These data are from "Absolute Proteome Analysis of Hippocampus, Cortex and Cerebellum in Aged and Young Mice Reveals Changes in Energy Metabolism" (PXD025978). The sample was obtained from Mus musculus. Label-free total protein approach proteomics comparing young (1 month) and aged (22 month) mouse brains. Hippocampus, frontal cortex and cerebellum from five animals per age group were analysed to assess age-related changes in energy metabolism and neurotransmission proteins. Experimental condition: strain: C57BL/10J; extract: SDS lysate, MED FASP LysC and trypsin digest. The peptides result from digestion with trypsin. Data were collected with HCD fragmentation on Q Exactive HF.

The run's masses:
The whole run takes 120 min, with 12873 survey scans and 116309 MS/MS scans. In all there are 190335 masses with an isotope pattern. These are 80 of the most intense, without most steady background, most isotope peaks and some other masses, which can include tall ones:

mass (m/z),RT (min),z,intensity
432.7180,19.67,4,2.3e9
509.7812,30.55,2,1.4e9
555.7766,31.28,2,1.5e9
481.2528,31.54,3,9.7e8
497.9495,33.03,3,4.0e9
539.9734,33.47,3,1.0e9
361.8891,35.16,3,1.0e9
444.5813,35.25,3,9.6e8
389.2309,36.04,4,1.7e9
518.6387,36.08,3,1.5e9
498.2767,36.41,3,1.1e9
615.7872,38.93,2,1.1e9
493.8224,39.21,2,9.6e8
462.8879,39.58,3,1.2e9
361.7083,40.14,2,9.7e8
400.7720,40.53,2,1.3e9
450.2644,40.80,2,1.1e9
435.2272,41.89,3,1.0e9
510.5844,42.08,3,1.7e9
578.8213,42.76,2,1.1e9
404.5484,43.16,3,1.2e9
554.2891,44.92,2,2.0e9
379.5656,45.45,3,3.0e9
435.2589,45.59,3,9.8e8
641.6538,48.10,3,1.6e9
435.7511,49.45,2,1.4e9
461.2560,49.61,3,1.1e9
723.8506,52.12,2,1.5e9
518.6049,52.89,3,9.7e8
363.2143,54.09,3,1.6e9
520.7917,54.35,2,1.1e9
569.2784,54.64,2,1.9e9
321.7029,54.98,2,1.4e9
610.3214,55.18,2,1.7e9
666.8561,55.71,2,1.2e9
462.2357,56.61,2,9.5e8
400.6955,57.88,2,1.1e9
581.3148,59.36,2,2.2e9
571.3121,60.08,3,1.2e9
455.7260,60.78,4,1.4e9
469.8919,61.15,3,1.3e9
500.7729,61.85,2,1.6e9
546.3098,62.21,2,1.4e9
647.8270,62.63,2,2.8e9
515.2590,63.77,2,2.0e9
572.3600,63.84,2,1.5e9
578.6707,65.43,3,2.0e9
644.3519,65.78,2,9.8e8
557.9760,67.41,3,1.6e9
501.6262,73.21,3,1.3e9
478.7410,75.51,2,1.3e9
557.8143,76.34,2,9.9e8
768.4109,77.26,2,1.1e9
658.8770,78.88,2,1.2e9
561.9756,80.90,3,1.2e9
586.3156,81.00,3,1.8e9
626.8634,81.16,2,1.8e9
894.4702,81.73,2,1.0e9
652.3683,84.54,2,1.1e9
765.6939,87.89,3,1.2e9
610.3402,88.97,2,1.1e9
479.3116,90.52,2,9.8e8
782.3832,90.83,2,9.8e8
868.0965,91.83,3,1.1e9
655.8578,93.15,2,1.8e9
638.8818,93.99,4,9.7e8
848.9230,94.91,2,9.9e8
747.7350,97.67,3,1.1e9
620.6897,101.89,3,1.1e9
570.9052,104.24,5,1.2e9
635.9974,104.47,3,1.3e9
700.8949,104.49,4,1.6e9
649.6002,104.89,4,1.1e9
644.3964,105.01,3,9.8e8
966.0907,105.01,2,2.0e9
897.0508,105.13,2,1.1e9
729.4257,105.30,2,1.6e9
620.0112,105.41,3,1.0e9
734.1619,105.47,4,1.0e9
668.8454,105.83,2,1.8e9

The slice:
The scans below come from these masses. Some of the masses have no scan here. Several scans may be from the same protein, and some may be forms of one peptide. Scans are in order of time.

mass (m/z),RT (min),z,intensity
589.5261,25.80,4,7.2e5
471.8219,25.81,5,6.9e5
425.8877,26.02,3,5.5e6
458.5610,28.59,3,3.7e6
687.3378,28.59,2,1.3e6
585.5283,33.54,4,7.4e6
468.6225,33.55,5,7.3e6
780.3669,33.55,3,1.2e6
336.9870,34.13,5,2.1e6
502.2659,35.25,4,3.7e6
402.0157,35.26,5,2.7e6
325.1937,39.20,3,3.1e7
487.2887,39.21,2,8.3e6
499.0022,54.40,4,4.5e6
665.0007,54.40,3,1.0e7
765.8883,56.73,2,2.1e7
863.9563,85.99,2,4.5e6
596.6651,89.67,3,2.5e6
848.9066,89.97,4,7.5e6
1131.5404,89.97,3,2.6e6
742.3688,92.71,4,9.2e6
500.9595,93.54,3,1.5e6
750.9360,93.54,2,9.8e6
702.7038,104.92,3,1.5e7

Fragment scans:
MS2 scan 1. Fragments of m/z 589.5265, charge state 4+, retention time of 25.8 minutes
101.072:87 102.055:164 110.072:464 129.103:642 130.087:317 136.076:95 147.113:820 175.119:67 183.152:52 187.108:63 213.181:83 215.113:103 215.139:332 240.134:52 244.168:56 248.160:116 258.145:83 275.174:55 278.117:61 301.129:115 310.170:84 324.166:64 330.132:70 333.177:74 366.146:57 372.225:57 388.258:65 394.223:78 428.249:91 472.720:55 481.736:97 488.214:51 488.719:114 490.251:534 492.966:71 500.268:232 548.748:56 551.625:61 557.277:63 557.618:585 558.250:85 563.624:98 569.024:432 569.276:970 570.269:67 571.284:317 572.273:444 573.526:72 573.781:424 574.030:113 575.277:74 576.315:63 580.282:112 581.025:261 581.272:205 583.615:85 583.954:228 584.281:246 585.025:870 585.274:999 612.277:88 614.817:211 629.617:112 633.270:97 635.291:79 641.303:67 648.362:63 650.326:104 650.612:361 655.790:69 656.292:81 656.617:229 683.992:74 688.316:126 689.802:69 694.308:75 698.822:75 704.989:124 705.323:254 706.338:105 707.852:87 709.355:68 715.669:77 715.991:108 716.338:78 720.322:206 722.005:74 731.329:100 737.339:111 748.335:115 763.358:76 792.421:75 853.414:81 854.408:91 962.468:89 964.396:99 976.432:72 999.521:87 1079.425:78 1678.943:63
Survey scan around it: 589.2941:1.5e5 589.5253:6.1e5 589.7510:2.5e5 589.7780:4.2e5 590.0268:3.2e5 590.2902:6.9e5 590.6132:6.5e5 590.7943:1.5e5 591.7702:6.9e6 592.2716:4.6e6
Top hit: ELERHM(ox)EDYHPDRQDIQK - 0.99
Protein: Rho guanine nucleotide exchange factor 7 (Arhgef7, Q9ES28)
Annotation: 101.072 -> imm Q, 102.055 -> a1, 110.072 -> imm H, 129.103 -> y1-H2O, 130.087 -> y1-NH3, 136.076 -> imm Y, 147.113 -> y1, 215.139 -> a2, 258.145 -> y2-NH3, 275.174 -> y2, 324.166 -> b5-H2O++, 333.177 -> b5++, 388.258 -> y3, 394.223 -> y6++, 500.268 -> y8++, 573.526 -> p-CH4SO++++, 585.025 -> p-H2O++++, 585.274 -> p-NH3++++, 612.277 -> int PDRQD, 650.326 -> y10++, 656.617 -> b15+++, 694.308 -> b16+++, 698.822 -> y11-H2O++, 704.989 -> y16+++, 705.323 -> y16+++ isotope, 707.852 -> y11++, 763.358 -> y12-H2O++, 999.521 -> y8

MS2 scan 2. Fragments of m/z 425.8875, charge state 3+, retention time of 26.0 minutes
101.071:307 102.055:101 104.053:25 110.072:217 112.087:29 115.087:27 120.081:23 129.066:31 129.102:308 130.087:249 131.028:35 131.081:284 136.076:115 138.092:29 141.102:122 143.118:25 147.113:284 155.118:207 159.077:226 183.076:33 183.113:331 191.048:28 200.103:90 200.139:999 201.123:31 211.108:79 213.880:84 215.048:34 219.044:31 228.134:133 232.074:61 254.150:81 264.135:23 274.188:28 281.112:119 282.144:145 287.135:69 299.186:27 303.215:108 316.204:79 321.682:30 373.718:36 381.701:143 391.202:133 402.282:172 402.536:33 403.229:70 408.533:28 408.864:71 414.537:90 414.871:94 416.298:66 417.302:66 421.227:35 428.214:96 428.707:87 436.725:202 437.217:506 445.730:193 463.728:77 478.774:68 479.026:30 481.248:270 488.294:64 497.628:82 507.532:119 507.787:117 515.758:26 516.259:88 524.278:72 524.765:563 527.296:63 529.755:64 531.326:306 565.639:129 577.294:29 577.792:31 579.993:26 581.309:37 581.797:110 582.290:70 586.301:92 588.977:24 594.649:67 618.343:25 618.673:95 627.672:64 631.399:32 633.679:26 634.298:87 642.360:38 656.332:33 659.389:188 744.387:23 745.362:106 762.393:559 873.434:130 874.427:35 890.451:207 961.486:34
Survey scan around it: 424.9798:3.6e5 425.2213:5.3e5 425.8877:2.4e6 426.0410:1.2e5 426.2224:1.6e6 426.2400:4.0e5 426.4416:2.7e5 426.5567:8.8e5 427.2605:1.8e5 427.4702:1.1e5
Top hit: NLSAQCQEVRK - 0.99
Protein: Rho guanine nucleotide exchange factor 7 (Arhgef7, Q9ES28)
Annotation: 101.071 -> imm Q, 102.055 -> imm E, 112.087 -> imm R-NH3, 129.102 -> y1-H2O, 130.087 -> y1-NH3, 131.081 -> int SA-CO, 147.113 -> y1, 159.077 -> int SA, 183.113 -> int LS-H2O, 200.103 -> int AQ, 200.139 -> a2, 201.123 -> int LS, 211.108 -> b2-NH3, 228.134 -> b2, 232.074 -> int QC, 287.135 -> int SAQ, 303.215 -> y2, 321.682 -> y5-NH3++, 381.701 -> y6++, 402.282 -> y3, 436.725 -> y7-H2O++, 437.217 -> y7-NH3++, 445.730 -> y7++, 481.248 -> y8++, 515.758 -> y9-H2O++, 524.765 -> y9++, 531.326 -> y4, 581.309 -> y10++, 642.360 -> y5-NH3, 659.389 -> y5, 744.387 -> y6-H2O, 745.362 -> y6-NH3, 762.393 -> y6, 873.434 -> y7-NH3, 890.451 -> y7, 961.486 -> y8

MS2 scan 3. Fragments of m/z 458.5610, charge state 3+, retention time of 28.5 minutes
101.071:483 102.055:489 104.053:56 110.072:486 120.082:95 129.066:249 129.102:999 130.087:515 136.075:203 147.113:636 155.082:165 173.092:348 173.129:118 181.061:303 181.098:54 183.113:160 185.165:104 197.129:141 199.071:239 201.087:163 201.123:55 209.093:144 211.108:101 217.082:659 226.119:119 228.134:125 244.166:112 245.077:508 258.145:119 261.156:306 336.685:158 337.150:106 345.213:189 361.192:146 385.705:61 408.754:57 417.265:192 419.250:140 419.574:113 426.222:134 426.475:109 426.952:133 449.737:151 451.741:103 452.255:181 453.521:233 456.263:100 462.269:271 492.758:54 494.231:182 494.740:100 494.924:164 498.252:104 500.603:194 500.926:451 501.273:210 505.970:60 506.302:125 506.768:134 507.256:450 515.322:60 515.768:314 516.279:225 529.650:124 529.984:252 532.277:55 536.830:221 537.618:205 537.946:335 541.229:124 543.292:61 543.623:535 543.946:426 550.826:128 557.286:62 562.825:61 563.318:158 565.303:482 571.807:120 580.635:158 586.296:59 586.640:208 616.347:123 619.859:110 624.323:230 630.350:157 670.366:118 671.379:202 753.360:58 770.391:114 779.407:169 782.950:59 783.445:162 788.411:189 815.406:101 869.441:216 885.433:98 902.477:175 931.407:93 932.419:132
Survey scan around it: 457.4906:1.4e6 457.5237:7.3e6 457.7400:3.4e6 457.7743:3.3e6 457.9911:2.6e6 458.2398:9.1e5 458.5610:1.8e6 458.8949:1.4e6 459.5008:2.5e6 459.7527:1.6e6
Top hit: DEVQELRQDNK - 0.99
Protein: Rho guanine nucleotide exchange factor 7 (Arhgef7, Q9ES28)
Annotation: 101.071 -> imm Q, 102.055 -> imm E, 129.102 -> y1-H2O, 130.087 -> y1-NH3, 147.113 -> y1, 217.082 -> a2, 245.077 -> b2, 261.156 -> y2, 451.741 -> y7++, 506.768 -> y8-H2O++, 507.256 -> y8-NH3++, 515.768 -> y8++, 565.303 -> y9++, 885.433 -> y7-NH3, 902.477 -> y7

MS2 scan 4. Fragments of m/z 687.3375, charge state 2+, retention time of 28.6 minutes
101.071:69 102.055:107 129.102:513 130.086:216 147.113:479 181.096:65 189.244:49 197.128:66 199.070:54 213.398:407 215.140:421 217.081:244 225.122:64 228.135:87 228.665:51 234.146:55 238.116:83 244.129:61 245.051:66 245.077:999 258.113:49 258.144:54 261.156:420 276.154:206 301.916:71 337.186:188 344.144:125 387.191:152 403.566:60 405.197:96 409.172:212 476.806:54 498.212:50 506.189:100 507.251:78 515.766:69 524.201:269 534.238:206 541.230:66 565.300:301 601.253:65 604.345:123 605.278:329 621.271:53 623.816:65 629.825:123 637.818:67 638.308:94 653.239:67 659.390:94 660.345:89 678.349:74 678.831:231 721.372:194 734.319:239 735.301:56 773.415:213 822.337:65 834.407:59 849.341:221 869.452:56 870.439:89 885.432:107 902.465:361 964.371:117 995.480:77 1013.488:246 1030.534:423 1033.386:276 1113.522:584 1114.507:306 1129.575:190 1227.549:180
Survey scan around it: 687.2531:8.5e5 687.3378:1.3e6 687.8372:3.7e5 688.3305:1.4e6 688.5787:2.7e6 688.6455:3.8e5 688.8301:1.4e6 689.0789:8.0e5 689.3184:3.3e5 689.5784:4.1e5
Same neutral mass as scan 3, at another charge and at about the same time. The peaks in common include scan 3's b2, y1, y2, y7, y8++ and y9++.
Top hit: DEVQELRQDNK - 0.99
Protein: Rho guanine nucleotide exchange factor 7 (Arhgef7, Q9ES28)
Annotation: 101.071 -> imm Q, 102.055 -> imm E, 129.102 -> y1-H2O, 130.086 -> y1-NH3, 147.113 -> y1, 217.081 -> a2, 228.135 -> int VQ, 244.129 -> y2-NH3, 245.077 -> b2, 261.156 -> y2, 344.144 -> b3, 507.251 -> y8-NH3++, 515.766 -> y8++, 565.300 -> y9++, 601.253 -> b5, 605.278 -> b10-H2O++, 629.825 -> y10++, 660.345 -> y5, 678.831 -> p-NH3++, 773.415 -> y6, 870.439 -> b7, 885.432 -> y7-NH3, 902.465 -> y7, 1013.488 -> y8-NH3, 1030.534 -> y8, 1113.522 -> b9, 1129.575 -> y9, 1227.549 -> b10

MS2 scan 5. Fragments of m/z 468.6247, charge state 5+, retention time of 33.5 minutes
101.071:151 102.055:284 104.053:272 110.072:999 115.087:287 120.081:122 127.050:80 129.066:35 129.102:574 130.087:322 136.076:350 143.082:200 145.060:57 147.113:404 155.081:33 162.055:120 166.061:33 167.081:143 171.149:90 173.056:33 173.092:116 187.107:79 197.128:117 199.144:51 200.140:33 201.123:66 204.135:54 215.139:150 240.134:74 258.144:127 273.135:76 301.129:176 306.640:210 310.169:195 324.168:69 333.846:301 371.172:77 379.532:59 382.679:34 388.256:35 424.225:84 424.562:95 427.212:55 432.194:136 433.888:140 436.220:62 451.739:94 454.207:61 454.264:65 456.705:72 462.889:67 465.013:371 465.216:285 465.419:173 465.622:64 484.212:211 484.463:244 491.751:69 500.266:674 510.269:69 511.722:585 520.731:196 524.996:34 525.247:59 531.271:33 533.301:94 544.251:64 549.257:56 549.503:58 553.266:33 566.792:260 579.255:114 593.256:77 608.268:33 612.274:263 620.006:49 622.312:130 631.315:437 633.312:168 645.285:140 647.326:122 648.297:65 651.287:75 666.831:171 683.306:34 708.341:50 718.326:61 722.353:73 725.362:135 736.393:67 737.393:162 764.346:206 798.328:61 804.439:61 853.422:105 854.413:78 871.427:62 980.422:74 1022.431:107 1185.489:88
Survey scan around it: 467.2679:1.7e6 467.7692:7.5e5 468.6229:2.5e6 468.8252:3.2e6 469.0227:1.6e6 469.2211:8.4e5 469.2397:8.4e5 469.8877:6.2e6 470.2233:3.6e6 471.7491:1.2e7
Relative to scan 1, the neutral mass is about 15.99 Da lighter. The peaks in common include that scan's y1, y3 and y8++. Shifted by that mass, divided by the ion's charge: scan 1's b15+++ to 651.287.
Top hit: ELERHMEDYHPDRQDIQK - 0.90
Protein: Rho guanine nucleotide exchange factor 7 (Arhgef7, Q9ES28)
Annotation: 101.071 -> imm Q, 102.055 -> a1, 104.053 -> imm M, 110.072 -> imm H, 129.102 -> y1-H2O, 130.087 -> y1-NH3, 136.076 -> imm Y, 147.113 -> y1, 215.139 -> a2, 258.144 -> y2-NH3, 273.135 -> int YH-CO, 301.129 -> int YH, 324.168 -> b5-H2O++, 333.846 -> y8+++, 379.532 -> y9+++, 388.256 -> y3, 433.888 -> y10+++, 451.739 -> y7++, 454.207 -> b7-H2O++, 465.216 -> p-NH3^5, 465.419 -> p-NH3^5 isotope, 465.622 -> p-NH3^5 2nd isotope, 491.751 -> y8-NH3++, 500.266 -> y8++, 510.269 -> b4-H2O, 511.722 -> b8-H2O++, 520.731 -> b8++, 593.256 -> b9-H2O++, 612.274 -> int PDRQD, 647.326 -> b5-H2O, 651.287 -> b15+++, 725.362 -> int PDRQDI, 1022.431 -> b8-H2O

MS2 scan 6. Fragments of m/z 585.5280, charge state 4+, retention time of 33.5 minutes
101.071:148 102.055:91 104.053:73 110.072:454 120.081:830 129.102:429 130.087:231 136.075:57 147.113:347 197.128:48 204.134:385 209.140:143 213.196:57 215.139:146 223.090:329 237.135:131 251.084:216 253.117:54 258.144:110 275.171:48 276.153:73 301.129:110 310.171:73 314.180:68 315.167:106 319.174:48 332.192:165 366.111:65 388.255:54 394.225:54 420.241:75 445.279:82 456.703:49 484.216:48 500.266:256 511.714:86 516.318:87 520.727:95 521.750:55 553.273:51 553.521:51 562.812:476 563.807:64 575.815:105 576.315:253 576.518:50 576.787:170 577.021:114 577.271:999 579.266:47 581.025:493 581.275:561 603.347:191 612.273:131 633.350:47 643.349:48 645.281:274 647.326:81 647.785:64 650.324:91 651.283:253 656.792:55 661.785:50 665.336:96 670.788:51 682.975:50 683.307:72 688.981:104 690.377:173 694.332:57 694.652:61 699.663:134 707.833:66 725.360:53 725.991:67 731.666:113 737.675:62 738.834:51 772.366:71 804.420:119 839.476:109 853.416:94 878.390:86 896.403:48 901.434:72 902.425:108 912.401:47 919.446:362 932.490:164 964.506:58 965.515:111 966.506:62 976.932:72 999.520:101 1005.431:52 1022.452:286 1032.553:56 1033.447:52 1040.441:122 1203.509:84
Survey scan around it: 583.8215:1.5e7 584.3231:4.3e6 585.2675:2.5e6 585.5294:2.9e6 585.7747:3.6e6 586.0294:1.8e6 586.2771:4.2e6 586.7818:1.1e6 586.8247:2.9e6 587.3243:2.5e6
Same neutral mass as scan 5, at another charge and at about the same time. The peaks in common include that scan's b8++, b15+++, y1, y3 and y8++.
Top hit: ELERHMEDYHPDRQDIQK - 0.99
Protein: Rho guanine nucleotide exchange factor 7 (Arhgef7, Q9ES28)
Annotation: 101.071 -> imm Q, 102.055 -> a1, 104.053 -> imm M, 110.072 -> imm H, 129.102 -> y1-H2O, 130.087 -> y1-NH3, 136.075 -> imm Y, 147.113 -> y1, 215.139 -> a2, 258.144 -> y2-NH3, 275.171 -> y2, 388.255 -> y3, 394.225 -> y6++, 500.266 -> y8++, 520.727 -> b8++, 581.025 -> p-H2O++++, 581.275 -> p-NH3++++, 612.273 -> int PDRQD, 647.326 -> b5-H2O, 650.324 -> y10++, 651.283 -> b15+++, 661.785 -> b10-H2O++, 665.336 -> b5, 670.788 -> b10++, 688.981 -> b16+++, 699.663 -> y16+++, 707.833 -> y11++, 725.360 -> int PDRQDI, 731.666 -> b17+++, 772.366 -> y12++, 999.520 -> y8, 1040.441 -> b8, 1203.509 -> b9
Probably co-isolated: FCDNSSAIQGK/2 at m/z 585.27, with 204.134 -> y2, 251.084 -> b2, 332.192 -> y3, 366.111 -> b3, 445.279 -> y4, 603.347 -> y6, 690.377 -> y7, 804.420 -> y8, 919.446 -> y9, 1022.452 -> y10

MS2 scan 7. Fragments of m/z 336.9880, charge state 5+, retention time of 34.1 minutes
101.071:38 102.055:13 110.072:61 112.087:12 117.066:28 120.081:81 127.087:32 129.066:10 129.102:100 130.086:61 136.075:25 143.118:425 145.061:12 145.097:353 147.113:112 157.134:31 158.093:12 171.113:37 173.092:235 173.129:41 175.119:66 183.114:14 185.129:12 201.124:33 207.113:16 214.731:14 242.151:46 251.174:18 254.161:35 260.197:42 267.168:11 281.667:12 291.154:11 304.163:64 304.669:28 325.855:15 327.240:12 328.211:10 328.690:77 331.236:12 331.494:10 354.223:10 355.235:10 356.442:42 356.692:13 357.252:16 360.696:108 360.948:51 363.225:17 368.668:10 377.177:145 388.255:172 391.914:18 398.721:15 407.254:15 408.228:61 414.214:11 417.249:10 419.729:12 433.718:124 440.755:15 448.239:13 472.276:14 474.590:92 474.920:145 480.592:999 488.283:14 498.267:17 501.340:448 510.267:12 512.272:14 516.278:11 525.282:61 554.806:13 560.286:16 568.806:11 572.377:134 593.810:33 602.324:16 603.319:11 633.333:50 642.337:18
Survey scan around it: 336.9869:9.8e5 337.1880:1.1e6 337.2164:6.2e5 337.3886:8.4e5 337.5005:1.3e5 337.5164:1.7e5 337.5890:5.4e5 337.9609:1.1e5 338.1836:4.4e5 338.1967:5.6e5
Top hit: AGLPRHSFGRNALER - 0.98
Protein: Gamma-aminobutyric acid receptor subunit beta-2 (Gabrb2, P63137)
Annotation: 101.071 -> a2, 102.055 -> imm E, 110.072 -> imm H, 112.087 -> imm R-NH3, 120.081 -> imm F, 129.066 -> b2, 158.093 -> y1-NH3, 175.119 -> y1, 242.151 -> b3, 304.163 -> y2, 408.228 -> y7++, 417.249 -> y3, 448.239 -> y11+++, 480.592 -> y12+++, 488.283 -> y4, 516.278 -> y9-H2O++, 525.282 -> y9++, 593.810 -> y10++, 602.324 -> y5

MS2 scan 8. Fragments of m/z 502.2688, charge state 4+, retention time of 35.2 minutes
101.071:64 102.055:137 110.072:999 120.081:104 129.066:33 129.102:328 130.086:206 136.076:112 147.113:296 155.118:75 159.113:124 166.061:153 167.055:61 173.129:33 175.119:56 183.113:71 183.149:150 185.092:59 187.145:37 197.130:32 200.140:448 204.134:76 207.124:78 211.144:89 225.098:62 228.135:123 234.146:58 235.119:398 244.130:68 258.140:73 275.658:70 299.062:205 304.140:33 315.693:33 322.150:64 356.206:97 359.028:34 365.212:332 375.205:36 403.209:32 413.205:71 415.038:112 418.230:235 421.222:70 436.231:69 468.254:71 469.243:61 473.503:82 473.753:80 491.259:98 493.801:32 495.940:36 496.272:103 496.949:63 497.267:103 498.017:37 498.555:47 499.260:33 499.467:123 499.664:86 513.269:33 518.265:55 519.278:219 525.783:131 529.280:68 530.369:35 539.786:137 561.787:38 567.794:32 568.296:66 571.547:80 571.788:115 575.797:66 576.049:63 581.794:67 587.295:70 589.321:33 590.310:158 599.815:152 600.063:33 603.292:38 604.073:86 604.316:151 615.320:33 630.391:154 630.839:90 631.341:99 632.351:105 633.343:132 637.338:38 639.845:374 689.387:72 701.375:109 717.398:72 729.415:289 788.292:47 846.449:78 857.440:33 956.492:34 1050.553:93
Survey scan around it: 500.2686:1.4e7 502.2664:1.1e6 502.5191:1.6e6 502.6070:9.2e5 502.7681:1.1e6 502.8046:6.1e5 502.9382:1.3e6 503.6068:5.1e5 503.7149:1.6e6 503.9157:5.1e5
Top hit: PHSVPSHTLPSHPLTPSSK - 0.99
Protein: Rho guanine nucleotide exchange factor 7 (Arhgef7, Q9ES28)
Annotation: 110.072 -> imm H, 129.102 -> y1-H2O, 130.086 -> y1-NH3, 147.113 -> y1, 207.124 -> a2, 234.146 -> y2, 235.119 -> b2, 304.140 -> b3-H2O, 322.150 -> b3, 356.206 -> y7-H2O++, 365.212 -> y7++, 403.209 -> b4-H2O, 413.205 -> b8-H2O++, 418.230 -> y4, 421.222 -> b4, 468.254 -> y9-H2O++, 498.017 -> p-NH3++++, 518.265 -> b5, 519.278 -> y5, 525.783 -> y10++, 529.280 -> y15+++, 561.787 -> b11-H2O++, 587.295 -> b6-H2O, 632.351 -> y6, 701.375 -> y13++, 729.415 -> y7, 956.492 -> b9, 1050.553 -> y10

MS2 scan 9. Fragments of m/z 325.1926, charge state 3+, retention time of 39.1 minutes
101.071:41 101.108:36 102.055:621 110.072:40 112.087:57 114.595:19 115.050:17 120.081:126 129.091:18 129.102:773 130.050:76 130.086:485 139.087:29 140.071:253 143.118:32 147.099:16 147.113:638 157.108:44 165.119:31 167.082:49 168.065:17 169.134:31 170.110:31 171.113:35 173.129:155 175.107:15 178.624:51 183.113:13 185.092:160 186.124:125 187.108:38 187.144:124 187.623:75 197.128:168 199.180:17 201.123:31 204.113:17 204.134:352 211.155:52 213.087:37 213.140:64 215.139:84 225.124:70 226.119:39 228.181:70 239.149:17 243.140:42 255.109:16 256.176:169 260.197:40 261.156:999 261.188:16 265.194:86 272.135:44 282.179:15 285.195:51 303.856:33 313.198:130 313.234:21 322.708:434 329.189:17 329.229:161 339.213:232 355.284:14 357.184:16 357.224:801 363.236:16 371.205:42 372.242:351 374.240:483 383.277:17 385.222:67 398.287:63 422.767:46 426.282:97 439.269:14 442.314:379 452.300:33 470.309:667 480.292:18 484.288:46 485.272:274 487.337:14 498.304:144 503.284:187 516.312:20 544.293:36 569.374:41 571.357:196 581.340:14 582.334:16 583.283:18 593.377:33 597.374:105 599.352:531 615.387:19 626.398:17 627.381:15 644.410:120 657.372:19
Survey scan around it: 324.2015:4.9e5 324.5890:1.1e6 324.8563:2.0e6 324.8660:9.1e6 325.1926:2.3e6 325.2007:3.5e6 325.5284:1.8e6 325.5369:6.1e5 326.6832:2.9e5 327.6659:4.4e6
Top hit: ETVDRLLK - 0.90
Protein: Gamma-aminobutyric acid receptor subunit beta-2 (Gabrb2, P63137) (or a close relative)
Annotation: 101.108 -> imm K, 102.055 -> a1, 112.087 -> imm R-NH3, 129.102 -> y1-H2O, 130.086 -> y1-NH3, 147.113 -> y1, 187.144 -> y3++, 213.087 -> b2-H2O, 260.197 -> y2, 265.194 -> y4++, 282.179 -> y7+++, 322.708 -> y5++, 363.236 -> y6-H2O++, 371.205 -> int VDR, 372.242 -> y6++, 383.277 -> int RLL, 385.222 -> int DRL, 422.767 -> y7++, 484.288 -> int VDRL, 498.304 -> int DRLL, 583.283 -> b5-H2O, 626.398 -> y5-H2O, 627.381 -> y5-NH3, 644.410 -> y5

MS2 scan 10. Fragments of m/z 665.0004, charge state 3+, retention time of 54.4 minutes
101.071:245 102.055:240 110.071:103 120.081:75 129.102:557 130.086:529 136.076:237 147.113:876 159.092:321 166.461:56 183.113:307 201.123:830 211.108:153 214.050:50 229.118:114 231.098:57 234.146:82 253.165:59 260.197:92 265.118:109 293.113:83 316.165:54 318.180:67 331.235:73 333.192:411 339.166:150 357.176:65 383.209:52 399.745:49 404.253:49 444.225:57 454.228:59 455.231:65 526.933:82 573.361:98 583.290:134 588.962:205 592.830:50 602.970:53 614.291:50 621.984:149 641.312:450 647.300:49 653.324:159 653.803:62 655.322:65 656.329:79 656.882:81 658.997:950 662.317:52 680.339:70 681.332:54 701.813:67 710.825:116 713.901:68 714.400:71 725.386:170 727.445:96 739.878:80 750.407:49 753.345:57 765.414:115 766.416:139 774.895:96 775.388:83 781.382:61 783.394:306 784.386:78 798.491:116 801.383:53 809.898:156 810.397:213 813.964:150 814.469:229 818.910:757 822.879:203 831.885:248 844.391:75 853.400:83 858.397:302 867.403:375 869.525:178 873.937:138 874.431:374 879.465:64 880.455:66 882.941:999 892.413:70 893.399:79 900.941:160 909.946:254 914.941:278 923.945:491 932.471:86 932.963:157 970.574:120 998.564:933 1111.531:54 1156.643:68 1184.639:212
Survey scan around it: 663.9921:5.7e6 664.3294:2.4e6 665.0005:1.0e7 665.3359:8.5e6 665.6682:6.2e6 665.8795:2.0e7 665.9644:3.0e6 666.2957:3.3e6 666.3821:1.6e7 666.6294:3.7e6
Top hit: EVQASMMSRERDIEALK - 0.99
Protein: Cytoskeleton-associated protein 4 (Ckap4, Q8BMK4)
Annotation: 101.071 -> imm Q, 102.055 -> a1, 129.102 -> y1-H2O, 130.086 -> y1-NH3, 147.113 -> y1, 201.123 -> a2, 211.108 -> b2-H2O, 229.118 -> b2, 260.197 -> y2, 331.235 -> y3, 339.166 -> b3-H2O, 357.176 -> b3, 573.361 -> y5, 588.962 -> y15+++, 621.984 -> y16+++, 658.997 -> p-H2O+++, 701.813 -> b12-H2O++, 710.825 -> b12++, 739.878 -> y12++, 783.394 -> y13++, 809.898 -> y14-H2O++, 810.397 -> y14-NH3++, 818.910 -> y14++, 822.879 -> b14-H2O++, 831.885 -> b14++, 858.397 -> b15-H2O++, 867.403 -> b15++, 873.937 -> y15-H2O++, 874.431 -> y15-NH3++, 882.941 -> y15++, 914.941 -> b16-H2O++, 923.945 -> b16++, 932.471 -> y16++

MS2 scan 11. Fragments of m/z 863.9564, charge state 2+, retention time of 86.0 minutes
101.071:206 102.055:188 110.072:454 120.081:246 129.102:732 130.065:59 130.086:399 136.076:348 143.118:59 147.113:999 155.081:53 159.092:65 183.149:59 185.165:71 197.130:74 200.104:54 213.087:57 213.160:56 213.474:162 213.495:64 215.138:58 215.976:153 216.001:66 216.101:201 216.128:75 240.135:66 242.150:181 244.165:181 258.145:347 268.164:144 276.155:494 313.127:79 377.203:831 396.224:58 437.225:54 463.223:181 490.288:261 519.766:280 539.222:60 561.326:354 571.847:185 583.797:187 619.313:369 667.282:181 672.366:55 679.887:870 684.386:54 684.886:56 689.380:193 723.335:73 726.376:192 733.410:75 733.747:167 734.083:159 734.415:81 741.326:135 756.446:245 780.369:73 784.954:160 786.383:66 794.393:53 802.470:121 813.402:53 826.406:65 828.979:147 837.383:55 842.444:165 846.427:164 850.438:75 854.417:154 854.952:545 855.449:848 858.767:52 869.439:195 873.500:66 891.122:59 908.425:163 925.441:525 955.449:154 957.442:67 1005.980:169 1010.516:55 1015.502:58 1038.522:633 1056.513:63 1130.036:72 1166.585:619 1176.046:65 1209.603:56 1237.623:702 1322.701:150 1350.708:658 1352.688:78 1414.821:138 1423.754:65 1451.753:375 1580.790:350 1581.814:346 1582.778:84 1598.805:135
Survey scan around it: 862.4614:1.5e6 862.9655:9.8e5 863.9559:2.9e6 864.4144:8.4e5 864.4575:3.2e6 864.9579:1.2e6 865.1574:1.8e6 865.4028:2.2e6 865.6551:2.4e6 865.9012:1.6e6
Top hit: (pyro)-QAADSERLALQALTEK - 0.99
Protein: Cytoskeleton-associated protein 4 (Ckap4, Q8BMK4)
Annotation: 101.071 -> imm Q, 102.055 -> imm E, 129.102 -> y1-H2O, 130.086 -> y1-NH3, 147.113 -> y1, 155.081 -> a2, 197.130 -> int LT-H2O, 200.104 -> int QA, 215.138 -> int LT, 242.150 -> int LQ, 258.145 -> y2-H2O, 276.155 -> y2, 377.203 -> y3, 463.223 -> b9++, 490.288 -> y4, 519.766 -> b10++, 561.326 -> y5, 571.847 -> y10++, 583.797 -> b11++, 619.313 -> b12++, 672.366 -> y6-NH3, 679.887 -> y12++, 689.380 -> y6, 726.376 -> b14++, 741.326 -> b7, 802.470 -> y7, 837.383 -> b8-NH3, 854.952 -> p-H2O++, 855.449 -> p-NH3++, 873.500 -> y8, 908.425 -> b9-NH3, 925.441 -> b9, 1038.522 -> b10, 1166.585 -> b11, 1237.623 -> b12, 1322.701 -> a13, 1350.708 -> b13, 1423.754 -> a14, 1451.753 -> b14, 1580.790 -> b15

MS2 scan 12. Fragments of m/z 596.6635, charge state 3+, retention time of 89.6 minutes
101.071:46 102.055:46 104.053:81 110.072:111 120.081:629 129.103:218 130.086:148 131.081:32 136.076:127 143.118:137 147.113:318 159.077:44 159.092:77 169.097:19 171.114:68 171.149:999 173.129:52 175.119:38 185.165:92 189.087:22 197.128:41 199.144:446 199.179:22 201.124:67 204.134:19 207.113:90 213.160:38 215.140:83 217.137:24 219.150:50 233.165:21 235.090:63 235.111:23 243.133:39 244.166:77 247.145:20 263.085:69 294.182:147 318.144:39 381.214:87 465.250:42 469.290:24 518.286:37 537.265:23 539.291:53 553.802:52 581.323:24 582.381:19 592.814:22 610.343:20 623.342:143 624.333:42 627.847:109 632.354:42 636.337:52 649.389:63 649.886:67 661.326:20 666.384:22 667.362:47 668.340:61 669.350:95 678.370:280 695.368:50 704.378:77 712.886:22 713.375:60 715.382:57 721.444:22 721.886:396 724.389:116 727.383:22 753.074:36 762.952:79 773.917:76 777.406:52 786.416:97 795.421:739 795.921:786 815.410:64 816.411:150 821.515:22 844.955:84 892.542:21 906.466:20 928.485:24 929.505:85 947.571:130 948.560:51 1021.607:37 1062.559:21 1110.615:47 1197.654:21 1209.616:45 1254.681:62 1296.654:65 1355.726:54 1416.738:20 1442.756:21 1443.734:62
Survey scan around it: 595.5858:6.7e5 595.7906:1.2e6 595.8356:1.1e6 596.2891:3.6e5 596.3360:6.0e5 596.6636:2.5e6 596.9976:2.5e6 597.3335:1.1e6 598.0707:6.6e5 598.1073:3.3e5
Top hit: VVFSTGSYPRLSLSFK - 0.99
Protein: Gamma-aminobutyric acid receptor subunit beta-2 (Gabrb2, P63137)
Annotation: 120.081 -> imm F, 129.103 -> y1-H2O, 130.086 -> y1-NH3, 131.081 -> int TG-CO, 136.076 -> imm Y, 147.113 -> y1, 159.077 -> int TG, 171.149 -> a2, 173.129 -> int LS-CO, 189.087 -> int ST, 199.144 -> b2, 201.124 -> int LS, 219.150 -> int VF-CO, 247.145 -> int VF, 294.182 -> y2, 381.214 -> y3, 581.323 -> y5, 627.847 -> y11++, 678.370 -> y12++, 704.378 -> b13++, 712.886 -> y13-H2O++, 713.375 -> y13-NH3++, 721.886 -> y13++, 786.416 -> y14-H2O++, 795.421 -> y14++, 795.921 -> y14++ isotope, 844.955 -> y15++, 947.571 -> y8, 1197.654 -> y10, 1254.681 -> y11, 1355.726 -> y12, 1442.756 -> y13

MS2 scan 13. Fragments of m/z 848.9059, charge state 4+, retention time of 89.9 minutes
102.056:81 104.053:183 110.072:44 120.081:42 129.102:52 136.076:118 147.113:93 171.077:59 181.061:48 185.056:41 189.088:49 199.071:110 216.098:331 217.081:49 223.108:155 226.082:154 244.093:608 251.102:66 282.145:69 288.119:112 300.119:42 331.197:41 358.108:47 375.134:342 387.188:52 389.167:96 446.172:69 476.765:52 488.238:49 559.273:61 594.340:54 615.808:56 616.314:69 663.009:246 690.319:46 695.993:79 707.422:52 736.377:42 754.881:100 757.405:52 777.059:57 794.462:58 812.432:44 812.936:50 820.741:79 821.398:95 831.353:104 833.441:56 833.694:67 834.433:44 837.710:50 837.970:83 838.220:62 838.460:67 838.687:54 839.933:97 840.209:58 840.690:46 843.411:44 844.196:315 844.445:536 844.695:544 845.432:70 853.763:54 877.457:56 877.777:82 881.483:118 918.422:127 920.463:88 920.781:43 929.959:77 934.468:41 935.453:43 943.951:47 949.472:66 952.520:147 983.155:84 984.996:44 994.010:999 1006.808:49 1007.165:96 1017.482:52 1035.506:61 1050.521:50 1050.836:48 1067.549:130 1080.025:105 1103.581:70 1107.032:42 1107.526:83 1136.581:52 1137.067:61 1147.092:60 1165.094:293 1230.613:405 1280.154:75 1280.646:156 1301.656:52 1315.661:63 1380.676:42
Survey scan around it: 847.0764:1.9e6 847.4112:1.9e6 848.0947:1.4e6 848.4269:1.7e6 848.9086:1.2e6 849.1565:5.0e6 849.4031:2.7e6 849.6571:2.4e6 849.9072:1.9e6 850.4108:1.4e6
Top hit: NEMATSEAVMGLGDPRSTMLAYDASSIQYRK - 0.99
Protein: Gamma-aminobutyric acid receptor subunit beta-2 (Gabrb2, P63137)
Annotation: 102.056 -> imm E, 104.053 -> imm M, 129.102 -> y1-H2O, 136.076 -> imm Y, 147.113 -> y1, 171.077 -> int TS-H2O, 189.088 -> int TS, 199.071 -> int SE-H2O, 216.098 -> a2, 217.081 -> int SE, 226.082 -> b2-H2O, 244.093 -> b2, 288.119 -> int SEA, 358.108 -> b3-NH3, 375.134 -> b3, 387.188 -> int SEAV, 389.167 -> int ATSE, 446.172 -> b4, 476.765 -> y8++, 594.340 -> y4, 615.808 -> y10++, 616.314 -> y10++ isotope, 663.009 -> y17+++, 707.422 -> y5, 777.059 -> y21+++, 794.462 -> y6, 820.741 -> y22+++, 853.763 -> y23+++, 877.457 -> y24+++, 881.483 -> y7, 920.463 -> y25+++, 949.472 -> y26+++, 952.520 -> y8, 983.155 -> y27+++, 984.996 -> y17-H2O++, 994.010 -> y17++, 1050.521 -> y29+++, 1067.549 -> y9, 1080.025 -> y19++, 1136.581 -> y20++, 1165.094 -> y21++, 1230.613 -> y10, 1280.154 -> y23++, 1280.646 -> y23++ isotope, 1301.656 -> y11, 1315.661 -> y24++

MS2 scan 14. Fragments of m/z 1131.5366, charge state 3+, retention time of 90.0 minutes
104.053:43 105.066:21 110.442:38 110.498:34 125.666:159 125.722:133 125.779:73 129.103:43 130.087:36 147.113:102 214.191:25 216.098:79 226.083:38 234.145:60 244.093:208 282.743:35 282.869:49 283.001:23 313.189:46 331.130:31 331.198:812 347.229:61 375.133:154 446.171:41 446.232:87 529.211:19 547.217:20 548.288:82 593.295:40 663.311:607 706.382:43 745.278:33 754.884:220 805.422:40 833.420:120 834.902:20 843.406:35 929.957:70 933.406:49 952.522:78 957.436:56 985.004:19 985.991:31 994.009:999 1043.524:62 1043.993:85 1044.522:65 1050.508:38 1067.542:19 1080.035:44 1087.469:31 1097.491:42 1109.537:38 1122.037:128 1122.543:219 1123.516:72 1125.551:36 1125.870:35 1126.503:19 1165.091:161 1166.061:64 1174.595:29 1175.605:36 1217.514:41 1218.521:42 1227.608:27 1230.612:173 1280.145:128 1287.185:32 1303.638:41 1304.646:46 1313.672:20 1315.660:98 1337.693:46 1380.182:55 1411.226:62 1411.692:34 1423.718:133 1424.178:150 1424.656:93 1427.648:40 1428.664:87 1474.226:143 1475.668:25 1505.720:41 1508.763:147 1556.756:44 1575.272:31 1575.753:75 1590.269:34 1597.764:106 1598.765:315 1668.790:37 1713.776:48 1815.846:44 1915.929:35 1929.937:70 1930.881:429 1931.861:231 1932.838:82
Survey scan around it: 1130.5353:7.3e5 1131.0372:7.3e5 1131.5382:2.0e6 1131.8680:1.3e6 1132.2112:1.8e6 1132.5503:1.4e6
Same neutral mass as scan 13, at another charge and at about the same time. The peaks in common include scan 13's y8, y9, y10, y17++, y19++, y21++, y23++ and y24++.
Top hit: NEMATSEAVMGLGDPRSTMLAYDASSIQYRK - 0.99
Protein: Gamma-aminobutyric acid receptor subunit beta-2 (Gabrb2, P63137)
Annotation: 104.053 -> imm M, 129.103 -> y1-H2O, 130.087 -> y1-NH3, 147.113 -> y1, 216.098 -> a2, 226.083 -> b2-H2O, 244.093 -> b2, 375.133 -> b3, 446.171 -> b4, 529.211 -> b5-H2O, 547.217 -> b5, 745.278 -> b7-H2O, 933.406 -> b9, 952.522 -> y8, 985.004 -> y17-H2O++, 994.009 -> y17++, 1050.508 -> y9-NH3, 1067.542 -> y9, 1080.035 -> y19++, 1125.551 -> p-H2O+++, 1125.870 -> p-NH3+++, 1165.091 -> y21++, 1217.514 -> b12-NH3, 1218.521 -> b12-NH3 isotope, 1230.612 -> y10, 1280.145 -> y23++, 1315.660 -> y24++, 1380.182 -> y25++, 1423.718 -> y26++, 1474.226 -> y27++, 1575.272 -> y29++

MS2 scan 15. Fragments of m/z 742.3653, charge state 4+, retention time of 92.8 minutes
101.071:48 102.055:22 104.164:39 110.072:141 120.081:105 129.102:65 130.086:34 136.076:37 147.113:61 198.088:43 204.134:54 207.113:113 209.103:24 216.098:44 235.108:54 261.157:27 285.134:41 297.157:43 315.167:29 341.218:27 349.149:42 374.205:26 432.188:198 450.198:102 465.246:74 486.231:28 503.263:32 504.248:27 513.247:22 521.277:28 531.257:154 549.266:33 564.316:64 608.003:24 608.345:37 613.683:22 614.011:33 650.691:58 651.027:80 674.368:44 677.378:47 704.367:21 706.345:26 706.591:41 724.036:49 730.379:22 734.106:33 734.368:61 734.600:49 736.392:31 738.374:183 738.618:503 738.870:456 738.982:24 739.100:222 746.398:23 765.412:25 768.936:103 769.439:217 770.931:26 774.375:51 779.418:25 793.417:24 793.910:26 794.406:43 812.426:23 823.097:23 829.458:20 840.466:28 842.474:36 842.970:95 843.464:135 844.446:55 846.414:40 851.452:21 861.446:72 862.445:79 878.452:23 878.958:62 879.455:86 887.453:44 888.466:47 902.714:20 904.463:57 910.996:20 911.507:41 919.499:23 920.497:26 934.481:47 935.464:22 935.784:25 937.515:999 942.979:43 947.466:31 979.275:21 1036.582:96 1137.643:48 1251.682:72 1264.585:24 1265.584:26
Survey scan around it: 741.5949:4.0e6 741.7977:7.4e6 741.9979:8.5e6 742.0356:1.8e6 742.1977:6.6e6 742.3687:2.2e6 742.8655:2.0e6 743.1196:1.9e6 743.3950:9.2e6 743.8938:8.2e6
Top hit: no peptide assigned
Seems to contain ions of: SSRSQLDLFDDVGTFASGPPK/3 at m/z 742.04, with 147.113 -> y1, 341.218 -> y3, 774.375 -> b7, 861.446 -> y9, 887.453 -> b8, 1264.585 -> b11

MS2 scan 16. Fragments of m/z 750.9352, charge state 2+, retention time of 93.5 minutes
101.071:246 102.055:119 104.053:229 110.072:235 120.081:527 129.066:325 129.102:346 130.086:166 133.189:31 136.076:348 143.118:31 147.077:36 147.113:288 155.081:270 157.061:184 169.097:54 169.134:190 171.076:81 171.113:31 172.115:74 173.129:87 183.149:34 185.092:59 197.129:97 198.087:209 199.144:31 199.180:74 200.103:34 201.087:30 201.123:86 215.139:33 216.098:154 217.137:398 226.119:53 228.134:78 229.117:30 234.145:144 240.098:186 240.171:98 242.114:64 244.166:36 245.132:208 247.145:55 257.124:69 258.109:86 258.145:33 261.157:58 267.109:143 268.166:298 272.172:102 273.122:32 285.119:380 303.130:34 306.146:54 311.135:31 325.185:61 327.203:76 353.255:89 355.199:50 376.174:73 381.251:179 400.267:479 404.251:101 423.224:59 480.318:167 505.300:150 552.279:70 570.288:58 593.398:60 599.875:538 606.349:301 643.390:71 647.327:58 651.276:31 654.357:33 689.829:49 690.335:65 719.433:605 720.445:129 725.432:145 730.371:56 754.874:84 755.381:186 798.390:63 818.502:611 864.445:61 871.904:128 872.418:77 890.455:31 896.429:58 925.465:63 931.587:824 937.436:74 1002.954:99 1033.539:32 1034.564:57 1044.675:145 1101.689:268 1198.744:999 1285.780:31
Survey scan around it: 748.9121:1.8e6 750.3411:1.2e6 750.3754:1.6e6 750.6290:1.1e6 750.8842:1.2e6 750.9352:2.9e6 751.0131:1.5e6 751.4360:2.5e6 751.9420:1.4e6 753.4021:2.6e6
Top hit: GASSPGILVLTTGLSK - 0.99
Protein: Rho guanine nucleotide exchange factor 7 (Arhgef7, Q9ES28)
Annotation: 101.071 -> a2, 129.066 -> b2, 129.102 -> y1-H2O, 130.086 -> y1-NH3, 143.118 -> int GI-CO, 147.113 -> y1, 155.081 -> int PG, 171.113 -> int GI, 173.129 -> int LS-CO, 185.092 -> int SP, 197.129 -> int LT-H2O, 198.087 -> b3-H2O, 201.123 -> int LS, 215.139 -> int LT, 216.098 -> b3, 234.145 -> y2, 242.114 -> int SPG, 258.145 -> int GLS, 268.166 -> int PGI, 285.119 -> b4-H2O, 303.130 -> b4, 355.199 -> int SPGI, 381.251 -> int PGIL, 404.251 -> y4, 480.318 -> int PGILV, 505.300 -> y5, 552.279 -> b7-H2O, 570.288 -> b7, 599.875 -> y12++, 606.349 -> y6, 643.390 -> y13++, 719.433 -> y7, 818.502 -> y8, 931.587 -> y9, 1044.675 -> y10, 1101.689 -> y11, 1198.744 -> y12, 1285.780 -> y13

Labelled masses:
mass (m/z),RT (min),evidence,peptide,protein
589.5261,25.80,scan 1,ELERHM(ox)EDYHPDRQDIQK,Arhgef7
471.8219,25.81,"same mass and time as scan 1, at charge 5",ELERHM(ox)EDYHPDRQDIQK,Arhgef7
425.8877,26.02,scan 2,NLSAQCQEVRK,Arhgef7
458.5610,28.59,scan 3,DEVQELRQDNK,Arhgef7
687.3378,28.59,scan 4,DEVQELRQDNK,Arhgef7
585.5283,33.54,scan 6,ELERHMEDYHPDRQDIQK,Arhgef7
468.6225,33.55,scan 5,ELERHMEDYHPDRQDIQK,Arhgef7
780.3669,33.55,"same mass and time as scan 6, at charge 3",ELERHMEDYHPDRQDIQK,Arhgef7
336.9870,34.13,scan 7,AGLPRHSFGRNALER,Gabrb2
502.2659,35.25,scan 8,PHSVPSHTLPSHPLTPSSK,Arhgef7
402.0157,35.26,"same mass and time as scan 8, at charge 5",PHSVPSHTLPSHPLTPSSK,Arhgef7
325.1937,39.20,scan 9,ETVDRLLK,Gabrb2 (or a close relative)
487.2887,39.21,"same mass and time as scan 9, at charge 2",ETVDRLLK,Gabrb2 (or a close relative)
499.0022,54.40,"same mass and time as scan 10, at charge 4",EVQASMMSRERDIEALK,Ckap4
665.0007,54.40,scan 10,EVQASMMSRERDIEALK,Ckap4
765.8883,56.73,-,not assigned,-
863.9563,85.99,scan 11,(pyro)-QAADSERLALQALTEK,Ckap4
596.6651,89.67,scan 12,VVFSTGSYPRLSLSFK,Gabrb2
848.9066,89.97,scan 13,NEMATSEAVMGLGDPRSTMLAYDASSIQYRK,Gabrb2
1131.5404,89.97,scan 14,NEMATSEAVMGLGDPRSTMLAYDASSIQYRK,Gabrb2
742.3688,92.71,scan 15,not assigned,-
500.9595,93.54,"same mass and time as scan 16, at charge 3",GASSPGILVLTTGLSK,Arhgef7
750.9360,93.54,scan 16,GASSPGILVLTTGLSK,Arhgef7
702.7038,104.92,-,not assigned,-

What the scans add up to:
- Scans 1, 2, 3, 4, 5, 6, 8 and 16: 5 peptides of Rho guanine nucleotide exchange factor 7 (Arhgef7, Q9ES28). These scans cover residues 369-384, 398-415, 422-432, 568-586 and 815-825 of its 862 residues.
- Scans 7, 9, 12, 13 and 14: 4 peptides of Gamma-aminobutyric acid receptor subunit beta-2 (Gabrb2, P63137). These scans cover residues 38-45, 222-237 and 413-458 of its 512 residues. 1 of the peptides could also come from a close relative.
- Scans 10 and 11: 2 peptides of Cytoskeleton-associated protein 4 (Ckap4, Q8BMK4). These scans cover residues 275-291 and 320-335 of its 575 residues.